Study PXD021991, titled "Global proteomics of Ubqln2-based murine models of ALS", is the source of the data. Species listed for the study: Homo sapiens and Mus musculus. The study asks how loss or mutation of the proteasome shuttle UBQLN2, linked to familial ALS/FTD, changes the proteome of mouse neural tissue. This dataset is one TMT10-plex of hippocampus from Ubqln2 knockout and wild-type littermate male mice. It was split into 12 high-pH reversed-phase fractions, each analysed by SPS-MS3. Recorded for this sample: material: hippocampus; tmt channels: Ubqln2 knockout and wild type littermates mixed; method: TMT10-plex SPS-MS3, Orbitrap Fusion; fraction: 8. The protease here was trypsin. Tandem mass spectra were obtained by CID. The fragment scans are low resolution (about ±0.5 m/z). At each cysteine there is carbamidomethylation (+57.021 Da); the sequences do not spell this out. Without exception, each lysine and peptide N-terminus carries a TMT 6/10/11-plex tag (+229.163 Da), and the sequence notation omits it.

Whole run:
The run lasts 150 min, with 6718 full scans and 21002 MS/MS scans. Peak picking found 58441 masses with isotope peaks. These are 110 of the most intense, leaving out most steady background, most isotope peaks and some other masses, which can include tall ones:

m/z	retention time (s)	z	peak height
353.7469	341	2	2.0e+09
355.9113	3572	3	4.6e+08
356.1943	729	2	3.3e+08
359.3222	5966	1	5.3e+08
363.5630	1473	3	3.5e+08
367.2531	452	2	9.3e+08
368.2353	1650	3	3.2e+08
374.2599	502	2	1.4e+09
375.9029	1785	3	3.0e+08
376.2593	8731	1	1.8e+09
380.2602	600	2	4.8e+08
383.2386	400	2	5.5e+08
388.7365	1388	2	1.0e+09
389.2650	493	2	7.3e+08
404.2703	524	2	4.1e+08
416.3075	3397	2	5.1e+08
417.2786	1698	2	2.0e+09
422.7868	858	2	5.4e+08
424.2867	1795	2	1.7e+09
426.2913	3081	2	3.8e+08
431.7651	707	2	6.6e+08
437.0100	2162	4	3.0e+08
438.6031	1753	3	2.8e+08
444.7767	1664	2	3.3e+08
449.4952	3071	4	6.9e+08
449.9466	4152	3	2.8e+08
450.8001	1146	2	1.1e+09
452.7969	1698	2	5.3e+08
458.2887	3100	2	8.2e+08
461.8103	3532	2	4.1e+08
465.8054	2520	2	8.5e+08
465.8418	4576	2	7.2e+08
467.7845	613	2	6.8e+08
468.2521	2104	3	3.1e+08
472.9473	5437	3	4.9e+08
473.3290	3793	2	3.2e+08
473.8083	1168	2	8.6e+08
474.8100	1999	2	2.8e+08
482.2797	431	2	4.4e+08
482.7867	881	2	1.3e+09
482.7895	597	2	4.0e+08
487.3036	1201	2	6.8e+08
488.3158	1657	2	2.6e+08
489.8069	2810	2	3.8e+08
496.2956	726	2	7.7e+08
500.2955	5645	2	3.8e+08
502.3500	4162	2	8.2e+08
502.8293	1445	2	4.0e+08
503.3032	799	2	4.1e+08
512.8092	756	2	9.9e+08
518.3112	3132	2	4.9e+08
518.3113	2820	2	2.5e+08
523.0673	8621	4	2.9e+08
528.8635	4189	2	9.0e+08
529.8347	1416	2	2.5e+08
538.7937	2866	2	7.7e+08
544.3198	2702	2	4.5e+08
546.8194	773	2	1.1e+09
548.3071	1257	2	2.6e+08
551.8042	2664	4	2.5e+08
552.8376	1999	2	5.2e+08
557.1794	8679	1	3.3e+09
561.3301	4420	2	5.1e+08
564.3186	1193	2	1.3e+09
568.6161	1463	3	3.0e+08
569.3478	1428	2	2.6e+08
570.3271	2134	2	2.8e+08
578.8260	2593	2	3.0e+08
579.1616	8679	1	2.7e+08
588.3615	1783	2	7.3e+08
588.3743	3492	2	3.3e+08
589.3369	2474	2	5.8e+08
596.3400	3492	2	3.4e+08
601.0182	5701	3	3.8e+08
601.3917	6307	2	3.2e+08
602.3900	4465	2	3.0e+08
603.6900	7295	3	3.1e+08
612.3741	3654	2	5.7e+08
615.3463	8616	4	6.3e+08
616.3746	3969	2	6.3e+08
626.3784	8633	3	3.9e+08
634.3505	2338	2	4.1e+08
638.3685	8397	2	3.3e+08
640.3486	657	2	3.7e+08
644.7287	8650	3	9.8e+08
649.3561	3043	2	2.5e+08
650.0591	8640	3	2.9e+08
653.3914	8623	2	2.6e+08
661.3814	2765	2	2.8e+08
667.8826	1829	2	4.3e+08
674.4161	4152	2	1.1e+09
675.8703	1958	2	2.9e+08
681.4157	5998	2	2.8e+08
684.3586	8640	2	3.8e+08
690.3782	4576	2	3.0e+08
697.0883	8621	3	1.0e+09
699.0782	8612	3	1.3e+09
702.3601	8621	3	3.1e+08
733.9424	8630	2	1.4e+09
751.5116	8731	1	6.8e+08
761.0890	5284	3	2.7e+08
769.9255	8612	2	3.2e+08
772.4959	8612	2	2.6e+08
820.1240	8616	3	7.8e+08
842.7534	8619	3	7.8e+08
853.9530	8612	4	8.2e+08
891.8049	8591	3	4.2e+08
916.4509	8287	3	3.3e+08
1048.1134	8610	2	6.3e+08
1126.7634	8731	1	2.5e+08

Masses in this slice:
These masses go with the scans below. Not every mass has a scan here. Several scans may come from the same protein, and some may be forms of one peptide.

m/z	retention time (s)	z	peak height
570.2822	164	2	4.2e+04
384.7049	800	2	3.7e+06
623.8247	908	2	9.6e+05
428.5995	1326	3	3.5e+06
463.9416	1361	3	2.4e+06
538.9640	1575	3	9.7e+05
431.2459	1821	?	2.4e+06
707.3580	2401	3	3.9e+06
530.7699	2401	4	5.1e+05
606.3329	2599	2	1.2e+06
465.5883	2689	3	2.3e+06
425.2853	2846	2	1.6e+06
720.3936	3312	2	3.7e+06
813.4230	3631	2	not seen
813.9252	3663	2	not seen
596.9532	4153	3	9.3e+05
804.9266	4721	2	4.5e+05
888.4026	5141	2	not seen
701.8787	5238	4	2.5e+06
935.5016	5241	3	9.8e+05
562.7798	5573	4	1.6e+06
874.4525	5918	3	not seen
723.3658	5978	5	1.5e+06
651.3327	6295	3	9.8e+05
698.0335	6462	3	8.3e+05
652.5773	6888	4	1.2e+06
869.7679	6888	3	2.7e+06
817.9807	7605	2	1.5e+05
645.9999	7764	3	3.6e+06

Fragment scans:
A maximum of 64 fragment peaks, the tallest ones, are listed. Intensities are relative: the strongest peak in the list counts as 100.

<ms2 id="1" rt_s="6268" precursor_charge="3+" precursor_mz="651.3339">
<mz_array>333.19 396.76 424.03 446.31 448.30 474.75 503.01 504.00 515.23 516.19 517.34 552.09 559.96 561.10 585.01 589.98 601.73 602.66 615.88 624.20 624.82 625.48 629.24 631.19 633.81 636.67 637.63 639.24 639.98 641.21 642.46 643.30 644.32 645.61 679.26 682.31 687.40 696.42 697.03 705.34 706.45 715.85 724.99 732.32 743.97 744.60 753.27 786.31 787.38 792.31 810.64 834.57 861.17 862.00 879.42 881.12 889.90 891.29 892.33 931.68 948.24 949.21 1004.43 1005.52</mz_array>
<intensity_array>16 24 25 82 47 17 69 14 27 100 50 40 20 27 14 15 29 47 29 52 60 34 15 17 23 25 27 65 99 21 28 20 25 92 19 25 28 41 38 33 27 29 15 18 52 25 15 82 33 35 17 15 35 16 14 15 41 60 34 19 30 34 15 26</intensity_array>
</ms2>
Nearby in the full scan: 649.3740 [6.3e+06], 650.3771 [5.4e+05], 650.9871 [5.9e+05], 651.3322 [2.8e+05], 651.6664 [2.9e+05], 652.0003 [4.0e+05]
Putative peptide: NM[+15.9949]GMIVINEGSLDGTR (tentative, 60%); alternatively NMGM[+15.9949]IVINEGSLDGTR (tentative, 40%)
From: Phospholipid-transporting ATPase IA (Atp8a1, P70704)
Annotation (first sequence):
mz,ion
333.19,y(3) +GTR
448.30,y(4) +D
561.10,y(5) +L
705.34,y(7) +GS
948.24,y(9) +NE
474.75,y(9)^2
637.63,y(12)^2 +IVI
679.26,b(4)
792.31,b(5) +I
891.29,b(6) +V
1004.43,b(7) +I
559.96,b(8)^2 +N
624.82,b(9)^2 +E
696.42,b(11)^2 +GS
810.64,b(13)^2 +LD
889.90,b(15)^2 +GT
743.97,b(12)-H2O^2
687.40,y(7)-H2O or b(11)-H2O^2
645.61,precursor-H2O^3
892.33,b(6) 13C

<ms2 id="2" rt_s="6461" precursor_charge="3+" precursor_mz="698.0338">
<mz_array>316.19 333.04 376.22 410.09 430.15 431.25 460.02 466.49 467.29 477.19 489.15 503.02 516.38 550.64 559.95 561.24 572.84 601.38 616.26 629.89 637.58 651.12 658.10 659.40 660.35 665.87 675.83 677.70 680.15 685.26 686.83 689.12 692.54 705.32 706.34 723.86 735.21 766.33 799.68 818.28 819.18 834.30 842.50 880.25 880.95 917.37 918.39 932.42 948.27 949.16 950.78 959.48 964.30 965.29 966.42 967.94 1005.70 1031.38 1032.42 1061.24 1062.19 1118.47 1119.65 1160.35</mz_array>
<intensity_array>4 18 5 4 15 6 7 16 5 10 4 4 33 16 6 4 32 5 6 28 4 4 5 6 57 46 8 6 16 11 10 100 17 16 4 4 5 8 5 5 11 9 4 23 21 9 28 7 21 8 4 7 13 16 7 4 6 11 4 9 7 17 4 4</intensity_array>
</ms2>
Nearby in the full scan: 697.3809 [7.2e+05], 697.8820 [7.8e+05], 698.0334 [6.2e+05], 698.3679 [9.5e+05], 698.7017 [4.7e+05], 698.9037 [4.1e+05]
Putative peptide: RNMGMIVINEGSLDGTR (firm, 99%)
From: Phospholipid-transporting ATPase IA (Atp8a1, P70704)
Annotation:
mz,ion
333.04,y(3) +GTR
561.24,y(5) +LD
705.32,y(7) +GS
834.30,y(8) +E
948.27,y(9) +N
1061.24,y(10) +I
1160.35,y(11) +V
819.18,b(5)
410.09,b(5)^2
932.42,b(6) +I
1031.38,b(7) +V
516.38,b(7)^2
572.84,b(8)^2 +I
629.89,b(9)^2 +N
766.33,b(12)^2 +EGS
880.25,b(14)^2 +LD
959.48,b(16)^2 +GT
430.15,y(4)-H2O
685.26,b(10)-H2O^2
706.34,y(7) 13C
949.16,y(9) 13C
1032.42,b(7) 13C
1062.19,y(10) 13C

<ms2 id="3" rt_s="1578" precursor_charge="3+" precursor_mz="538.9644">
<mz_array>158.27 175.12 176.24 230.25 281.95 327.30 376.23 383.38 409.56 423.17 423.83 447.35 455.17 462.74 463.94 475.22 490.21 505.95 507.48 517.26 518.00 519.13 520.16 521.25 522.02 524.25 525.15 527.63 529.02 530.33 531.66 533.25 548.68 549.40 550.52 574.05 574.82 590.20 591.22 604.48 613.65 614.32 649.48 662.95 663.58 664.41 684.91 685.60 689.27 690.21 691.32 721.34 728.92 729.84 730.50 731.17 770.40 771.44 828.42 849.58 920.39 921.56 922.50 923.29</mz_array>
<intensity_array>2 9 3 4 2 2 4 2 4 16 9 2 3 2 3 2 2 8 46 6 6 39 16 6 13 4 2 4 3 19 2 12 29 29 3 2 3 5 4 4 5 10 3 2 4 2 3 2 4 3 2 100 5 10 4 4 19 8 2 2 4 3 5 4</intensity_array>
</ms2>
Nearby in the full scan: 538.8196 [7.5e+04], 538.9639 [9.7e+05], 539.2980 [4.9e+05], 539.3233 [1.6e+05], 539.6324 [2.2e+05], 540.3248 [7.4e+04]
Putative peptide: SSDAVRPVGQVDR (firm, 99%)
From: KICSTOR complex protein SZT2 (Szt2, A2A9C3)
Annotation:
mz,ion
175.12,y(1) +R
517.26,y(4) +QVD
770.40,y(7) +PVG
463.94,y(8)^2 +R
548.68,y(10)^2 +AV
519.13,b(3) +SSD
590.20,b(4) +A
689.27,b(5) +V
423.17,b(6)^2 +R
614.32,b(10)^2
721.34,b(12)^2 +VD
376.23,a(2)
533.25,precursor-H2O^3
520.16,b(3) 13C
771.44,y(7) 13C

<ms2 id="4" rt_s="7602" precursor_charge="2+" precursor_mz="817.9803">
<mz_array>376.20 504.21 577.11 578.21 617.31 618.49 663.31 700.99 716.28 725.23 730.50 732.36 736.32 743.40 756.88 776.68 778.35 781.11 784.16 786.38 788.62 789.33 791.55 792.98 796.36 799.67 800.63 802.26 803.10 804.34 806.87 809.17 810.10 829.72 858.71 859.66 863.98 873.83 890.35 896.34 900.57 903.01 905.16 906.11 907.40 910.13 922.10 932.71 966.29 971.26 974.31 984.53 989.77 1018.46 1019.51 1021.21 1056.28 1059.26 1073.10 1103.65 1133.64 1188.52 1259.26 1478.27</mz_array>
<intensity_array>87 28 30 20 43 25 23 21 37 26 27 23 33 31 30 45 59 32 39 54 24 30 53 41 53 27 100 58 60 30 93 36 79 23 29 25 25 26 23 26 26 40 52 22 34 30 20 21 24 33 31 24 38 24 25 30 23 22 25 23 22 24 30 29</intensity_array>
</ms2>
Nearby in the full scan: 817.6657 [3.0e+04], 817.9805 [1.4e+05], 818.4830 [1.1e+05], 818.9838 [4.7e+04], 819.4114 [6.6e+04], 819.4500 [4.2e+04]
Putative peptide: FAEAEQIIQK (good, 90%)
From: Solute carrier family 22 member 4 (Slc22a4, Q9Z306)
Annotation:
mz,ion
376.20,y(1) +K
504.21,y(2) +Q
617.31,y(3) +I
730.50,y(4) +I
858.71,y(5) +Q
577.11,b(3) +FAE
1018.46,b(7)
809.17,precursor-H2O^2

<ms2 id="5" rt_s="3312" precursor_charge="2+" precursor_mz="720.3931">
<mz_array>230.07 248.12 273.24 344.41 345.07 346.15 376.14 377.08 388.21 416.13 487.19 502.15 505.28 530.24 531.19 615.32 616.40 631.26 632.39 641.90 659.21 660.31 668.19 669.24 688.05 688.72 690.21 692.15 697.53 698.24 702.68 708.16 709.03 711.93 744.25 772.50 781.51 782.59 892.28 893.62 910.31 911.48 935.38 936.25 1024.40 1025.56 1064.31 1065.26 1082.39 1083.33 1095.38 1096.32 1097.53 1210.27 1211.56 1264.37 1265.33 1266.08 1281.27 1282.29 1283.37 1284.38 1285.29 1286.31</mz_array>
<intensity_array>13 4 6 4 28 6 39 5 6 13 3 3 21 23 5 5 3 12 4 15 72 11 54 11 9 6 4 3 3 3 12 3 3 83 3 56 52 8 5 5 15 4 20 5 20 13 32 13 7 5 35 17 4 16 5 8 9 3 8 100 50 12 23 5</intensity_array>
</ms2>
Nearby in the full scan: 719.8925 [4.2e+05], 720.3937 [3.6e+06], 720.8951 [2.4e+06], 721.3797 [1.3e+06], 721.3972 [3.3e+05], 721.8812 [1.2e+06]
Putative peptide: DANEIYEK (firm, 99%)
From: Chloride intracellular channel protein 6 (Clic6, Q8BHB9)
Annotation:
mz,ion
376.14,y(1) +K
505.28,y(2) +E
668.19,y(3) +Y
781.51,y(4) +I
910.31,y(5) +E
1024.40,y(6) +N
1095.38,y(7) +A
345.07,b(1) +D
416.13,b(2) +A
530.24,b(3) +N
659.21,b(4) +E
772.50,b(5) +I
935.38,b(6) +Y
1064.31,b(7) +E
487.19,y(2)-H2O
892.28,y(5)-H2O
388.21,a(2)
502.15,a(3)
631.26,a(4)
744.25,a(5)
377.08,y(1) 13C
531.19,b(3) 13C
660.31,b(4) 13C
669.24,y(3) 13C
782.59,y(4) 13C
911.48,y(5) 13C
936.25,b(6) 13C
1025.56,y(6) 13C
1065.26,b(7) 13C
1096.32,y(7) 13C

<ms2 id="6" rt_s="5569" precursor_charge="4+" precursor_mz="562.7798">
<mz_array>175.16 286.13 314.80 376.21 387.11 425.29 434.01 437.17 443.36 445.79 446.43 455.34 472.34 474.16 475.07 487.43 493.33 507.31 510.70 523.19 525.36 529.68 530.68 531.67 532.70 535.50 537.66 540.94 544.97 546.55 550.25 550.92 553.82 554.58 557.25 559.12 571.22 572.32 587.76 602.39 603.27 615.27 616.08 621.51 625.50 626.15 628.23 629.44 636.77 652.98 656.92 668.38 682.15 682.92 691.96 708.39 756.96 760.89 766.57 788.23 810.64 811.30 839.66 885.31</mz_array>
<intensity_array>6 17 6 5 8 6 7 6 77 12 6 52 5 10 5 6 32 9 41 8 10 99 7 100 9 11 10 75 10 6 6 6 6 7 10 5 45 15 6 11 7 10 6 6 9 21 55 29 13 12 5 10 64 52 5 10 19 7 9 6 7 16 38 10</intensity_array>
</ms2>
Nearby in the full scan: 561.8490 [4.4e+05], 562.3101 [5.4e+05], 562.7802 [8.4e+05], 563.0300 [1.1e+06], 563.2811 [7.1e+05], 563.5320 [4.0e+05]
Putative peptide: WEALHAHECPCGPSLVR (firm, 99%)
From: Holocytochrome c-type synthase (Hccs, P53702)
Annotation:
mz,ion
175.16,y(1) +R
387.11,y(3) +LV
474.16,y(4) +S
571.22,y(5) +P
286.13,y(5)^2
628.23,y(6) +G
788.23,y(7) +C
885.31,y(8) +P
443.36,y(8)^2
523.19,y(9)^2 +C
587.76,y(10)^2 +E
507.31,y(13)^3 +HAH
537.66,b(7)^2
602.39,b(8)^2 +E
682.15,b(9)^2 +C
455.34,b(9)^3
811.30,b(11)^2 +PC
540.94,b(11)^3
839.66,b(12)^2 +G
544.97,y(14)^3 or b(2)
572.32,y(5) 13C

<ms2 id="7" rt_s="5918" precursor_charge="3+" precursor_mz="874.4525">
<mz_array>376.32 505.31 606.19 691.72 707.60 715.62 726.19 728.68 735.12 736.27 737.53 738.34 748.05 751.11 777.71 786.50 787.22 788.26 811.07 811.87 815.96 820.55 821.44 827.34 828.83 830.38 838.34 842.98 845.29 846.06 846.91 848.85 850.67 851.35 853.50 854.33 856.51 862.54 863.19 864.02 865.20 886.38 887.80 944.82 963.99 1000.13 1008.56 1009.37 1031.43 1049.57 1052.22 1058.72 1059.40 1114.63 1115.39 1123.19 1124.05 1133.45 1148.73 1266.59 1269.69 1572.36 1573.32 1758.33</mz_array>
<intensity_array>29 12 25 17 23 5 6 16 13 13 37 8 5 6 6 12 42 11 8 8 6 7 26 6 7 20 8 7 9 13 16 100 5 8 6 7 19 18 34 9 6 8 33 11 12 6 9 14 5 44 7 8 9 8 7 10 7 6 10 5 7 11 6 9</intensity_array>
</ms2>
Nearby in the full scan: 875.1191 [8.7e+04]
Putative peptide: VESTTTPDGPCVVSVQETEK (good, 90%)
From: tRNA-specific adenosine deaminase 2 (Adat2, Q6P6J0)
Annotation:
mz,ion
376.32,y(1) +K
505.31,y(2) +E
606.19,y(3) +T
735.12,y(4) +E
863.19,y(5) +Q
1049.57,y(7) +SV
1148.73,y(8) +V
887.80,y(14)^2
737.53,b(12)^2
787.22,b(13)^2 +V
1008.56,b(17)^2
1059.40,b(18)^2 +T
845.29,y(5)-H2O
1031.43,y(7)-H2O
777.71,b(13)-H2O^2
821.44,b(14)-H2O^2
1114.63,b(19)-H2O^2
830.38,b(14)^2 or b(6)-H2O
864.02,y(5) 13C

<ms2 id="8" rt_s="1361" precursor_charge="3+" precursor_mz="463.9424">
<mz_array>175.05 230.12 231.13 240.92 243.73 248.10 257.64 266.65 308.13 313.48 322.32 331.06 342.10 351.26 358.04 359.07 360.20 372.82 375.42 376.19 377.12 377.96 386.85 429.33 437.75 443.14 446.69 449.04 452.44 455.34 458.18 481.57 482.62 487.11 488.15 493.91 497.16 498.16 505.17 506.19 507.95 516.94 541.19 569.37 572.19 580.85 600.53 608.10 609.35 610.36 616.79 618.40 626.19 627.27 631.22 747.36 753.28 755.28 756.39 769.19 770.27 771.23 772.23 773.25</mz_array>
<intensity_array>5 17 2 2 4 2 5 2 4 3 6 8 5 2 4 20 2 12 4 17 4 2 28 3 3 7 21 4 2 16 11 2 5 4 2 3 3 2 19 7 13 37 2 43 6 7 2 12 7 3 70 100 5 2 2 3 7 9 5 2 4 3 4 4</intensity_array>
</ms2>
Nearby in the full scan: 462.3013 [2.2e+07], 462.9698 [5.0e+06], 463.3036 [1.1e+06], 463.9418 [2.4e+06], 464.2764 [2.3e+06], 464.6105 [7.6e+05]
Putative peptide: ERQEIEK (tentative, 50%); alternatively QREELEK (speculative, 30%)
Annotation (first sequence):
mz,ion
376.19,y(1) +K
505.17,y(2) +E
618.40,y(3) +I
747.36,y(4) +E
359.07,b(1) +E
772.23,b(4) +RQE
386.85,b(4)^2
755.28,b(4)-NH3
458.18,precursor-H2O^3
360.20,b(1) 13C
377.12,y(1) 13C
506.19,y(2) 13C
756.39,b(4)-NH3 13C

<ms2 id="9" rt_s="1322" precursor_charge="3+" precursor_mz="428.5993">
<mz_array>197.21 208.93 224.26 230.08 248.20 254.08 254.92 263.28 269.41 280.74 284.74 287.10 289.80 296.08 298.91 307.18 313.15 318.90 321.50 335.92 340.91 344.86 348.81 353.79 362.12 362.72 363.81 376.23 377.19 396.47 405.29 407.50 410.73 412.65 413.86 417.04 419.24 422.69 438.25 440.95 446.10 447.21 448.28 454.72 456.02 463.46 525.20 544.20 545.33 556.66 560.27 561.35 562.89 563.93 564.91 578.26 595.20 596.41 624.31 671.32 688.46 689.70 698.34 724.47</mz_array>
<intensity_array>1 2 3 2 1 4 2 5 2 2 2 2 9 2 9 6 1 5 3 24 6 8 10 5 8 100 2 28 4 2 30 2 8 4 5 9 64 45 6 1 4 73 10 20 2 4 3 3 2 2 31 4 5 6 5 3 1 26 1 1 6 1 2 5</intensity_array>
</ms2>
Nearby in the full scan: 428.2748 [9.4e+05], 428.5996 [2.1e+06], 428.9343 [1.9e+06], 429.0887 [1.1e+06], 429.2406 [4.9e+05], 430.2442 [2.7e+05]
Putative peptide: AHSAQIAK (firm, 99%)
From: Kinesin heavy chain isoform 5C (Kif5c, P28738)
Annotation:
mz,ion
376.23,y(1) +K
447.21,y(2) +A
560.27,y(3) +I
688.46,y(4) +Q
344.86,y(4)^2
438.25,b(2) +AH
525.20,b(3) +S
596.41,b(4) +A
298.91,b(4)^2
724.47,b(5) +Q
362.72,b(5)^2
419.24,b(6)^2 +I
454.72,b(7)^2 +A
289.80,b(4)-H2O^2
410.73,b(6)-NH3^2 or b(6)-H2O^2
422.69,precursor-H2O^3
377.19,y(1) 13C
448.28,y(2) 13C
561.35,y(3) 13C

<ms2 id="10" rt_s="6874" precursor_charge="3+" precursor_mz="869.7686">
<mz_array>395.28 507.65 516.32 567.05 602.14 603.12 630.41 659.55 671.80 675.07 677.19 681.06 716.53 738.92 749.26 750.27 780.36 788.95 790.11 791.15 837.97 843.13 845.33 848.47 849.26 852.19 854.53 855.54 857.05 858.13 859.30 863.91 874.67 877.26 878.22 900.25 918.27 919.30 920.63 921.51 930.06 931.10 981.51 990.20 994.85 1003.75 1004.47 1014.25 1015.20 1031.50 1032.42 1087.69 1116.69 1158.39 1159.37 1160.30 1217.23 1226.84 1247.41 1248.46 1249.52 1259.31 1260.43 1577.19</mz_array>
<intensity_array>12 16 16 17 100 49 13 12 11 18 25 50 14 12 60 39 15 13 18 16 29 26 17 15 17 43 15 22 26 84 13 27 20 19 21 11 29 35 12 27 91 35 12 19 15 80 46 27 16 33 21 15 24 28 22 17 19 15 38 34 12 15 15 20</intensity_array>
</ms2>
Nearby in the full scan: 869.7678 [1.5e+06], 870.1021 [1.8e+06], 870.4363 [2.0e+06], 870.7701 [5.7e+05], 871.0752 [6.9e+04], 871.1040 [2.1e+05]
Putative peptide: SVCTLQITDTTGSHQFPAMQR (firm, 99%)
From: GTP-binding protein Di-Ras1 (Diras1, Q91Z61)
Annotation:
mz,ion
602.14,y(5)
749.26,y(6) +F
877.26,y(7) +Q
1014.25,y(8) +H
507.65,y(8)^2
1158.39,y(10) +GS
1259.31,y(11) +T
630.41,y(11)^2
681.06,y(12)^2 +T
788.95,y(14)^2 +TD
845.33,y(15)^2 +I
677.19,b(4)
918.27,b(6) +LQ
1031.50,b(7) +I
516.32,b(7)^2
1247.41,b(9) +TD
930.06,b(15)^2
1003.75,b(16)^2 +F
1217.23,b(20)^2
900.25,b(6)-H2O or y(16)-H2O^2
994.85,b(16)-NH3^2 or b(16)-H2O^2
863.91,precursor-H2O^3
603.12,y(5) 13C
1015.20,y(8) 13C
1032.42,b(7) 13C
1159.37,y(10) 13C
1248.46,b(9) 13C
1260.43,y(11) 13C

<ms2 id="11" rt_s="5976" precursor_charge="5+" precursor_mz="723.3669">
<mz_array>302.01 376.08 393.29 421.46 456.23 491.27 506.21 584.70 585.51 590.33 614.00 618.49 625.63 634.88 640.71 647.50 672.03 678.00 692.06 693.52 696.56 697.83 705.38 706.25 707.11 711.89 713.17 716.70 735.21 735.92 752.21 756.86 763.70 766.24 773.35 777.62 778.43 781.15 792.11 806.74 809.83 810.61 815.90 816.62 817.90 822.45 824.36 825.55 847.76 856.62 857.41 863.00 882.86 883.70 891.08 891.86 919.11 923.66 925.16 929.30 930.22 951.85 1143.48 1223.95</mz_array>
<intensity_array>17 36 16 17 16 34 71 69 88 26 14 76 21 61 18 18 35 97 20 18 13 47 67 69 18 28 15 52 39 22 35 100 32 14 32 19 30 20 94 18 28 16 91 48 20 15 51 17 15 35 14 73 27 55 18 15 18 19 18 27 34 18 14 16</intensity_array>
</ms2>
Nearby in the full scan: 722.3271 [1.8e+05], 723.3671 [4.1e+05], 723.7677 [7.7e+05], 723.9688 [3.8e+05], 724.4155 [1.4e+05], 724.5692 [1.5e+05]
Putative peptide: YLPPQTVDHINQEHEGDLEPQTHDVDK (firm, 99%)
From: Brefeldin A-inhibited guanine nucleotide-exchange protein 1 (Arfgef1, G3X9K3)
Annotation:
mz,ion
376.08,y(1) +K
491.27,y(2) +D
590.33,y(3) +V
705.38,y(4) +D
584.70,y(8)^2
792.11,y(12)^2
856.62,y(13)^2 +E
925.16,y(14)^2 +H
778.43,y(18)^3
393.29,b(1) +Y
506.21,b(2) +L
1143.48,b(8)
882.86,b(13)^2
951.85,b(14)^2 +H
634.88,b(14)^3
678.00,b(15)^3 +E
735.21,b(17)^3 +GD
815.90,b(19)^3 +LE
824.36,y(19)^3 or y(5)-H2O
929.30,b(6) or y(22)^3

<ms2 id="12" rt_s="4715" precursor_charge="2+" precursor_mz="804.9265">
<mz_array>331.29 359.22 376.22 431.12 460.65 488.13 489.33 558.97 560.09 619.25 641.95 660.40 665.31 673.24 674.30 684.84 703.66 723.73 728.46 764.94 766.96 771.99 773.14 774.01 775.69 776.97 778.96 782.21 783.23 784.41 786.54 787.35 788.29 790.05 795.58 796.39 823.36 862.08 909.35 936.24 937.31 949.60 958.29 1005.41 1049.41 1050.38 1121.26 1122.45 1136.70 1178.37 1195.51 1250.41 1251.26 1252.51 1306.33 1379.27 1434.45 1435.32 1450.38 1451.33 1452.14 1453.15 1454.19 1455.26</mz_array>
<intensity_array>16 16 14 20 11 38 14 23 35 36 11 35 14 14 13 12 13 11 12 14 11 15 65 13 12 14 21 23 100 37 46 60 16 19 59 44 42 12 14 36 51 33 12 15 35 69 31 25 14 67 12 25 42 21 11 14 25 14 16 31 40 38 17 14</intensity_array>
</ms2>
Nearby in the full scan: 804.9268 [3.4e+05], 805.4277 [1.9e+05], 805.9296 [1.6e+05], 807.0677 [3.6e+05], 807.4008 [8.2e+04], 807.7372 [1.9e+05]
Putative peptide: EEATYLLEQQR (firm, 99%)
From: Kinesin-like protein KIF1A (Kif1a, P33173)
Annotation:
mz,ion
431.12,y(3) +QQR
560.09,y(4) +E
673.24,y(5) +L
786.54,y(6) +L
949.60,y(7) +Y
1050.38,y(8) +T
1121.26,y(9) +A
1250.41,y(10) +E
359.22,b(1) +E
488.13,b(2) +E
558.97,b(3) +A
660.40,b(4) +T
823.36,b(5) +Y
936.24,b(6) +L
1049.41,b(7) +L
1178.37,b(8) +E
1306.33,b(9) +Q
1434.45,b(10) +Q
795.58,precursor-H2O^2
1122.45,y(9) 13C
1435.32,b(10) 13C

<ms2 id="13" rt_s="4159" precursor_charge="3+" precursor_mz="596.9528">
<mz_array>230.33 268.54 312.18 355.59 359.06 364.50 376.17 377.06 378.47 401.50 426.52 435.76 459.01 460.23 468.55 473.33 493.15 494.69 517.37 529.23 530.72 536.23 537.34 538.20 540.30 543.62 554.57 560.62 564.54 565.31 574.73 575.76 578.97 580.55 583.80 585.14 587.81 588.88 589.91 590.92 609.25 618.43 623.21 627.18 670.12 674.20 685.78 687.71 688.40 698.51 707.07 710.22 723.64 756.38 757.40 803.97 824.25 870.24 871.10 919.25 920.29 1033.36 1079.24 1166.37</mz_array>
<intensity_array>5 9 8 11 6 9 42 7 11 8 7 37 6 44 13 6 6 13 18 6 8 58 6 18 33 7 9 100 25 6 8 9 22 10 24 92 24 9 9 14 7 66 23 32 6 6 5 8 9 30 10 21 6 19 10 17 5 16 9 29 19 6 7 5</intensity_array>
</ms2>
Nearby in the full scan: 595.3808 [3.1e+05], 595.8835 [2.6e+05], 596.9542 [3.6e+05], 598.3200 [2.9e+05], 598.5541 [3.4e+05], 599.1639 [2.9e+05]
Putative peptide: ENPWYCSSCK (firm, 99%)
From: Ubiquitin carboxyl-terminal hydrolase 11 (Usp11, Q99K46)
Annotation:
mz,ion
376.17,y(1) +K
536.23,y(2) +C
268.54,y(2)^2
623.21,y(3) +S
312.18,y(3)^2
710.22,y(4) +S
355.59,y(4)^2
870.24,y(5) +C
435.76,y(5)^2
1033.36,y(6) +Y
517.37,y(6)^2
359.06,b(1) +E
756.38,b(4) +NPW
919.25,b(5) +Y
460.23,b(5)^2
1079.24,b(6) +C
540.30,b(6)^2
1166.37,b(7) +S
583.80,b(7)^2
627.18,b(8)^2 +S
574.73,b(7)-H2O^2
618.43,b(8)-H2O^2
590.92,precursor-H2O^3
377.06,y(1) 13C
537.34,y(2) 13C
757.40,b(4) 13C
871.10,y(5) 13C
920.29,b(5) 13C

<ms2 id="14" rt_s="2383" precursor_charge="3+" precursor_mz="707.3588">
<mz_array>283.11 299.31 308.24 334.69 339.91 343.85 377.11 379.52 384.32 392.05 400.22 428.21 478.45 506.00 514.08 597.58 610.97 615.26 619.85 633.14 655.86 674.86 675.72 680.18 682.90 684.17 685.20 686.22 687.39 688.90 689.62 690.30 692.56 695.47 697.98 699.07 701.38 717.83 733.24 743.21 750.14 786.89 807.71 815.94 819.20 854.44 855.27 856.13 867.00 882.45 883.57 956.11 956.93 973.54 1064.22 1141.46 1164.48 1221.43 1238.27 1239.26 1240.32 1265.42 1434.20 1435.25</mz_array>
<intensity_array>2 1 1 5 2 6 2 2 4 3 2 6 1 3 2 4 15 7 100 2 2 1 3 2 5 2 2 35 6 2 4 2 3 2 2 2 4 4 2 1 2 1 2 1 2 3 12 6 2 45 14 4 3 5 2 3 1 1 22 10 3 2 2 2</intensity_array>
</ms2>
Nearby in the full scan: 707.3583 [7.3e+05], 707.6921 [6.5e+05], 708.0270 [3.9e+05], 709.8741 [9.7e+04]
Putative peptide: AVNTAPVPGQTPHDESDR (firm, 99%)
From: Synaptotagmin-7 (Syt7, A0A498WGM0)
Annotation:
mz,ion
506.00,y(4)
855.27,y(7) +PHD
428.21,y(7)^2
956.11,y(8) +T
1141.46,y(10) +GQ
1238.27,y(11) +P
619.85,y(11)^2
717.83,y(13)^2 +PV
615.26,b(4)
686.22,b(5) +A
882.45,b(7) +PV
1164.48,b(10) +PGQ
1265.42,b(11) +T
633.14,b(11)^2
973.54,b(17)^2
854.44,a(7)
610.97,y(11)-H2O^2 or y(11)-NH3^2
701.38,precursor-H2O^3
687.39,b(5) 13C
856.13,y(7) 13C
883.57,b(7) 13C
1239.26,y(11) 13C

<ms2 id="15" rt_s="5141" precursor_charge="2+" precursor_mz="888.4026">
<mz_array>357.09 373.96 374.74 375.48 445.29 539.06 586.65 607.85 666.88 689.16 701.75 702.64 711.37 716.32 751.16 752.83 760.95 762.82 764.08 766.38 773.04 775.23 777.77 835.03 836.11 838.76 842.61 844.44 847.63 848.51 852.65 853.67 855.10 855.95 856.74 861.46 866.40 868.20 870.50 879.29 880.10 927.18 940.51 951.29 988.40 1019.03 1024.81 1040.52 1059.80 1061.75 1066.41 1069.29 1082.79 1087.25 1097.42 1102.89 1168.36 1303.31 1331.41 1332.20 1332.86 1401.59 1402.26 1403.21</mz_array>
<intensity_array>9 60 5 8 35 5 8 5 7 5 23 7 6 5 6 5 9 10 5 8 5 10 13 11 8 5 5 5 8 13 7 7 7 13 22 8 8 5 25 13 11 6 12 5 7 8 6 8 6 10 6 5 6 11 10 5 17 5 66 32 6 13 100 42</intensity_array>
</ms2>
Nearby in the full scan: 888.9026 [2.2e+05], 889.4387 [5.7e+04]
Putative peptide: SSWVM[+15.9949]TCAYAPSGN (tentative, 40%)
From: Guanine nucleotide-binding protein subunit beta-4 (Gnb4, P29387) (or a close relative), if the peptide is right
Annotation:
mz,ion
373.96,y(4)
445.29,y(5) +A
1087.25,y(10)
689.16,b(4)
1097.42,b(7) +M[+15.9949]TC
1168.36,b(8) +A
1331.41,b(9) +Y
1402.26,b(10) +A
357.09,y(4)-NH3
879.29,precursor-H2O^2
1403.21,b(10) 13C

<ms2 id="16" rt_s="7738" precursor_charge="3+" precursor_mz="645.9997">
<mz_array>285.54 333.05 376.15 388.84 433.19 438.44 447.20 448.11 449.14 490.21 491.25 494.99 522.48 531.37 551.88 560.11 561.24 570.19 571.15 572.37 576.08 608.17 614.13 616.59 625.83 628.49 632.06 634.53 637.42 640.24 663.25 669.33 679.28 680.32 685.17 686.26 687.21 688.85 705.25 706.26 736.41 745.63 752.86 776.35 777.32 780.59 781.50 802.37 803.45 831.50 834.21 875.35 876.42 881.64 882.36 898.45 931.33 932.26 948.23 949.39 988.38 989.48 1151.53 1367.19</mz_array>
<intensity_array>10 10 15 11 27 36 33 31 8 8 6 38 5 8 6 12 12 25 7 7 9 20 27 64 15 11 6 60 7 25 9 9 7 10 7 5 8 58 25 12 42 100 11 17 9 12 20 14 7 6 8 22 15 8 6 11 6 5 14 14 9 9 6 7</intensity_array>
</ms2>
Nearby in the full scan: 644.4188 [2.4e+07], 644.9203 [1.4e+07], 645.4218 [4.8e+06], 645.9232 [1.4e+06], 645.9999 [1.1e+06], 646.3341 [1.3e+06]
Relative to scan 2, the neutral mass is about 156.10 Da lighter. Shared peaks include that scan's y(3), y(5), y(7), y(8) and y(9). Shifted by that mass, divided by the ion's charge: that scan's b(5) to 663.25 (b(4) here), b(6) to 776.35 (b(5) here), b(7) to 875.35 (b(6) here), b(7)^2 to 438.44 (b(6)^2 here), b(8)^2 to 494.99 (b(7)^2 here).
Putative peptide: NMGMIVINEGSLDGTR (firm, 99%)
From: Phospholipid-transporting ATPase IA (Atp8a1, P70704)
Annotation:
mz,ion
333.05,y(3) +GTR
448.11,y(4) +D
561.24,y(5) +L
705.25,y(7) +GS
834.21,y(8) +E
948.23,y(9) +N
531.37,y(10)^2 +I
637.42,y(12)^2 +IV
663.25,b(4)
776.35,b(5) +I
388.84,b(5)^2
875.35,b(6) +V
438.44,b(6)^2
988.38,b(7) +I
494.99,b(7)^2
551.88,b(8)^2 +N
616.59,b(9)^2 +E
802.37,b(13)^2
881.64,b(15)^2 +GT
687.21,y(7)-H2O
931.33,y(9)-NH3
628.49,y(12)-H2O^2
679.28,b(11)-H2O^2
447.20,a(2)
640.24,precursor-H2O^3
449.14,y(4) 13C
706.26,y(7) 13C
777.32,b(5) 13C
876.42,b(6) 13C

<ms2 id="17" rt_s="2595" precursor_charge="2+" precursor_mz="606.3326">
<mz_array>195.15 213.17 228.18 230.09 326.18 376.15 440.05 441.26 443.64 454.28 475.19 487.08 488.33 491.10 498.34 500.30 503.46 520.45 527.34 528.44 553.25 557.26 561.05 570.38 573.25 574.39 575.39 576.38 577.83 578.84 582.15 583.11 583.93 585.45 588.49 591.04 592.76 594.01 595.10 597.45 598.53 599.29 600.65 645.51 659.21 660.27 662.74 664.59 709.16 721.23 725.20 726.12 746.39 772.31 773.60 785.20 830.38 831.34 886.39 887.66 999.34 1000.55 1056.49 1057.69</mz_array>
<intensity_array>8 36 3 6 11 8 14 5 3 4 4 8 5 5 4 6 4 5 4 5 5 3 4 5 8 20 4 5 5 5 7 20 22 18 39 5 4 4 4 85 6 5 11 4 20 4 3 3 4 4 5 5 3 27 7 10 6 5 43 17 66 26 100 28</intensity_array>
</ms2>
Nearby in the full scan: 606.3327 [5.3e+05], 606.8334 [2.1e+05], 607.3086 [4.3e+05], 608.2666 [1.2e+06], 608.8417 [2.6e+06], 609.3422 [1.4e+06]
Putative peptide: QETAINIGH (firm, 99%)
From: Phospholipid-transporting ATPase IA (Atp8a1, P70704)
Annotation:
mz,ion
213.17,y(2) +GH
326.18,y(3) +I
440.05,y(4) +N
553.25,y(5) +I
725.20,y(7) +TA
487.08,b(2) +QE
588.49,b(3) +T
659.21,b(4) +A
772.31,b(5) +I
886.39,b(6) +N
999.34,b(7) +I
1056.49,b(8) +G
195.15,y(2)-H2O
597.45,precursor-H2O^2
660.27,b(4) 13C
1057.69,b(8) 13C

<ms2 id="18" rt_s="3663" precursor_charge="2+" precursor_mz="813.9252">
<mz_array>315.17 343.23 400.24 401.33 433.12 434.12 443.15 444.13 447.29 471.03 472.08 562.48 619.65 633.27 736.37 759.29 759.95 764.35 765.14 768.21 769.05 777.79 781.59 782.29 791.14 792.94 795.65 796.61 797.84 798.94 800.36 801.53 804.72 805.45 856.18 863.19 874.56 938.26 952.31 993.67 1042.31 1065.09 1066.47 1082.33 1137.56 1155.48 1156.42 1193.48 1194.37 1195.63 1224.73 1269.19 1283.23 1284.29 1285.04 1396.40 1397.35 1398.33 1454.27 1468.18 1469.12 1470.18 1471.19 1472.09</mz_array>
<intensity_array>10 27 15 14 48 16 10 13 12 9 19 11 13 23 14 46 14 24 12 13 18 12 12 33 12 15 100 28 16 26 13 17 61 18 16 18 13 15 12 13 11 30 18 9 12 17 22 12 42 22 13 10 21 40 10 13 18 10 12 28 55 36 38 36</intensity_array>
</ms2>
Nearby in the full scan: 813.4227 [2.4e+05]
Putative peptide: LGAGCSSMAEGK isolated at M+1 (firm, 99%)
From: Elongator complex protein 4 (Elp4, Q9ER73)
Annotation:
mz,ion
433.12,y(2) +GK
562.48,y(3) +E
633.27,y(4) +A
764.35,y(5) +M
938.26,y(7) +SS
1155.48,y(9) +GC
343.23,b(1) +L
400.24,b(2) +G
471.03,b(3) +A
1193.48,b(10)
315.17,a(1)
443.15,a(3)
804.72,precursor-H2O^2
434.12,y(2) 13C

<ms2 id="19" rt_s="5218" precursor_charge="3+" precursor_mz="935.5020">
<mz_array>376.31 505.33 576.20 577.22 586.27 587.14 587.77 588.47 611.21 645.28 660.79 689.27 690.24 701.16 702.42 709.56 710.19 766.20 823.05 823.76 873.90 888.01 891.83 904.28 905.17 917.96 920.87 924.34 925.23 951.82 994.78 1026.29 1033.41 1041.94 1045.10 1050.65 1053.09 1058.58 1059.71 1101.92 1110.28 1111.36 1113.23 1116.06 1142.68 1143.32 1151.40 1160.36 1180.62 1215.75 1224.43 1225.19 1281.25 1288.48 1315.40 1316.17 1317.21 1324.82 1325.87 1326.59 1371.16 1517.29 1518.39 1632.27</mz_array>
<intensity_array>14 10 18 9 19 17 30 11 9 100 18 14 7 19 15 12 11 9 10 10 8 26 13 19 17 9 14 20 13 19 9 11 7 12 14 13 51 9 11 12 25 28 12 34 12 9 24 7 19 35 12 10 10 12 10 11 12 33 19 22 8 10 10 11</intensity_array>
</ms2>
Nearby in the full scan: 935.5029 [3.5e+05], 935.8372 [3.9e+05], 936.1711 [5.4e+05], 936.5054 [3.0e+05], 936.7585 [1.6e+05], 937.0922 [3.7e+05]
Putative peptide: QLDDKDDEINQQSQLAEK (firm, 99%)
From: Kinesin heavy chain isoform 5C (Kif5c, P28738)
Annotation:
mz,ion
376.31,y(1) +K
505.33,y(2) +E
576.20,y(3) +A
689.27,y(4) +L
904.28,y(6) +SQ
1160.36,y(8) +QQ
873.90,y(13)^2
1110.28,y(15)^2 +DK
1224.43,y(17)^2 +LD
586.27,b(3) +QLD
701.16,b(4) +D
587.77,b(6)^2 +KD
1288.48,b(7) +D
645.28,b(7)^2
709.56,b(8)^2 +E
766.20,b(9)^2 +I
823.05,b(10)^2 +N
994.78,b(13)^2 +QQS
1058.58,b(5) or b(14)^2
577.22,y(3) 13C
690.24,y(4) 13C

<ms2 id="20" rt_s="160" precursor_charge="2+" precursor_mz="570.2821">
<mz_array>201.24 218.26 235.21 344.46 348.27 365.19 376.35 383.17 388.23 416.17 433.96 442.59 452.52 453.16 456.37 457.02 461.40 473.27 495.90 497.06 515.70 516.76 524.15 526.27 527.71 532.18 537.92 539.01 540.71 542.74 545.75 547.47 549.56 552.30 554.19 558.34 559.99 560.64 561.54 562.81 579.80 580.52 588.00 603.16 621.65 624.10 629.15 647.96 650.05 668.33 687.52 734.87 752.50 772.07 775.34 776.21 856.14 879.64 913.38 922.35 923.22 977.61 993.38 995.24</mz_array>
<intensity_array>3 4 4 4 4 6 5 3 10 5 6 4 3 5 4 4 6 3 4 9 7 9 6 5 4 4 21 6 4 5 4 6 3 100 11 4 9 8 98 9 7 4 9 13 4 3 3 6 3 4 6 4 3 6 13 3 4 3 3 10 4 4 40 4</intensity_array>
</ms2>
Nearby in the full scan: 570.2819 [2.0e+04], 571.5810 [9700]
Putative peptide: GTTASQM[+15.9949]AQ (good, 95%)
From: Serpin B6 (Serpinb6, Q60854)
Annotation:
mz,ion
365.19,y(3) +M[+15.9949]AQ
388.23,b(2) +GT
559.99,b(4) +TA
775.34,b(6) +SQ
922.35,b(7) +M[+15.9949]
993.38,b(8) +A
561.54,precursor-H2O^2
776.21,b(6) 13C
923.22,b(7) 13C

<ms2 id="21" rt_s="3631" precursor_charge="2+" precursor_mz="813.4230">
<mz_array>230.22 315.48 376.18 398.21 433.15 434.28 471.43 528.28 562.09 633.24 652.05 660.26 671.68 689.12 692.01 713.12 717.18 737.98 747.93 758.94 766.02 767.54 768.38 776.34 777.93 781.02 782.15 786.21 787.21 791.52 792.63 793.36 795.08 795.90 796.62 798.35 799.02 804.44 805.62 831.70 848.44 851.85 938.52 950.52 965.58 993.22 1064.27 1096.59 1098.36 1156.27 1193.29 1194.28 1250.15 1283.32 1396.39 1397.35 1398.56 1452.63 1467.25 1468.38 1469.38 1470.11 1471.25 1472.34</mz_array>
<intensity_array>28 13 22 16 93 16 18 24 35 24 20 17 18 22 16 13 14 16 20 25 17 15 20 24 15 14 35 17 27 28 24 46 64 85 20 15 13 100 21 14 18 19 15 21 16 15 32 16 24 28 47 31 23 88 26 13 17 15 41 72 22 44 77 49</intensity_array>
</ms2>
Putative peptide: LGAGCSSMAEGK (firm, 99%)
From: Elongator complex protein 4 (Elp4, Q9ER73)
Annotation:
mz,ion
376.18,y(1) +K
433.15,y(2) +G
562.09,y(3) +E
633.24,y(4) +A
938.52,y(7) +SSM
1098.36,y(8) +C
1283.32,y(11) +GAG
528.28,b(4)
993.22,b(8)
1064.27,b(9) +A
1193.29,b(10) +E
660.26,a(5)
804.44,precursor-H2O^2
434.28,y(2) 13C
1194.28,b(10) 13C

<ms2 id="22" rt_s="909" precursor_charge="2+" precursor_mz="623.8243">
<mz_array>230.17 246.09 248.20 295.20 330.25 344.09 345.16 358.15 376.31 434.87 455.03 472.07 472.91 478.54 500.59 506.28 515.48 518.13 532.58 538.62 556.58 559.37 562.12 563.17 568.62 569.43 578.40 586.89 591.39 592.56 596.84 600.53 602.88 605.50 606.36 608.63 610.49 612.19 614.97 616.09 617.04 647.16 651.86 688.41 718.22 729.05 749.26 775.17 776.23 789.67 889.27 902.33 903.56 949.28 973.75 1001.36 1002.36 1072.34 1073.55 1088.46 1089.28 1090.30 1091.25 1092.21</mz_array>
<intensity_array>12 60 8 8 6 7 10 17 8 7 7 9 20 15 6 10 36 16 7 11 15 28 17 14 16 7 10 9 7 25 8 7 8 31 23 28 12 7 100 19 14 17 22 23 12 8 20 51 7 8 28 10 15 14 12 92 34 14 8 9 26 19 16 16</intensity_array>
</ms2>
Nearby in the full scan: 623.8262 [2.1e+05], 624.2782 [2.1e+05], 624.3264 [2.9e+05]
Putative peptide: QCVASPEAR (firm, 99%)
From: Frmpd3 (Frmpd3, A0A3G0YW97)
Annotation:
mz,ion
246.09,y(2) +AR
472.07,y(4) +PE
889.27,y(8)
358.15,b(1) +Q
518.13,b(2) +C
688.41,b(4) +VA
775.17,b(5) +S
1001.36,b(7) +PE
1072.34,b(8) +A
455.03,y(4)-NH3
612.19,y(6)-H2O
330.25,a(1)
614.97,precursor-H2O^2
776.23,b(5) 13C
1002.36,b(7) 13C

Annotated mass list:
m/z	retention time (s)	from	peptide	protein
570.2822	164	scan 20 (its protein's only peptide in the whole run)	GTTASQM[+15.9949]AQ	Serpinb6 (rests on one peptide)
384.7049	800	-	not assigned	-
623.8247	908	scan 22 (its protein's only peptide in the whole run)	QCVASPEAR	Frmpd3 (rests on one peptide)
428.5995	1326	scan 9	AHSAQIAK	Kif5c
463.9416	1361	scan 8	ERQEIEK (only a guess)	-
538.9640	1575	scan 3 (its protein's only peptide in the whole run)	SSDAVRPVGQVDR	Szt2 (rests on one peptide)
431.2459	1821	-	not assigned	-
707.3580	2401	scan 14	AVNTAPVPGQTPHDESDR	Syt7
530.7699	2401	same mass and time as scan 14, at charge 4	AVNTAPVPGQTPHDESDR	Syt7
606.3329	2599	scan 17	QETAINIGH	Atp8a1
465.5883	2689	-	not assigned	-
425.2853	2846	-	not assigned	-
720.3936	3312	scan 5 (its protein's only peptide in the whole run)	DANEIYEK	Clic6 (rests on one peptide)
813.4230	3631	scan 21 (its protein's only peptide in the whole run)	LGAGCSSMAEGK	Elp4 (rests on one peptide)
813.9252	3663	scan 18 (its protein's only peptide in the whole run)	LGAGCSSMAEGK isolated at M+1	Elp4 (rests on one peptide)
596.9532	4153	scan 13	ENPWYCSSCK	Usp11
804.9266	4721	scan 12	EEATYLLEQQR	Kif1a
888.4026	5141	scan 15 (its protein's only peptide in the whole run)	SSWVM[+15.9949]TCAYAPSGN (only a guess)	Gnb4 (or a close relative), if the peptide is right (rests on one peptide)
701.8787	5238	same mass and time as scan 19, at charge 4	QLDDKDDEINQQSQLAEK	Kif5c
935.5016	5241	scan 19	QLDDKDDEINQQSQLAEK	Kif5c
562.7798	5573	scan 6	WEALHAHECPCGPSLVR	Hccs
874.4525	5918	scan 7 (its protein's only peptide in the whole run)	VESTTTPDGPCVVSVQETEK	Adat2 (rests on one peptide)
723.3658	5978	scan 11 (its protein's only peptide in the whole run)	YLPPQTVDHINQEHEGDLEPQTHDVDK	Arfgef1 (rests on one peptide)
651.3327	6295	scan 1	NM[+15.9949]GMIVINEGSLDGTR (site uncertain)	Atp8a1
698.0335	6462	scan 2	RNMGMIVINEGSLDGTR	Atp8a1
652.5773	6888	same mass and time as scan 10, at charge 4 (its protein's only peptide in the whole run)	SVCTLQITDTTGSHQFPAMQR	Diras1 (rests on one peptide)
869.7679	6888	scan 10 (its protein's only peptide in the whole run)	SVCTLQITDTTGSHQFPAMQR	Diras1 (rests on one peptide)
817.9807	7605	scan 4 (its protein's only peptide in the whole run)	FAEAEQIIQK	Slc22a4 (rests on one peptide)
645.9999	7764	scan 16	NMGMIVINEGSLDGTR	Atp8a1

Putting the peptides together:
- Scans 1, 2, 16 and 17: 3 peptides of Phospholipid-transporting ATPase IA (Atp8a1, P70704). These scans cover residues 689-697 and 704-720 of its 1164 residues.
- Scans 9 and 19: 2 peptides of Kinesin heavy chain isoform 5C (Kif5c, P28738). These scans cover residues 426-443 and 916-923 of its 956 residues.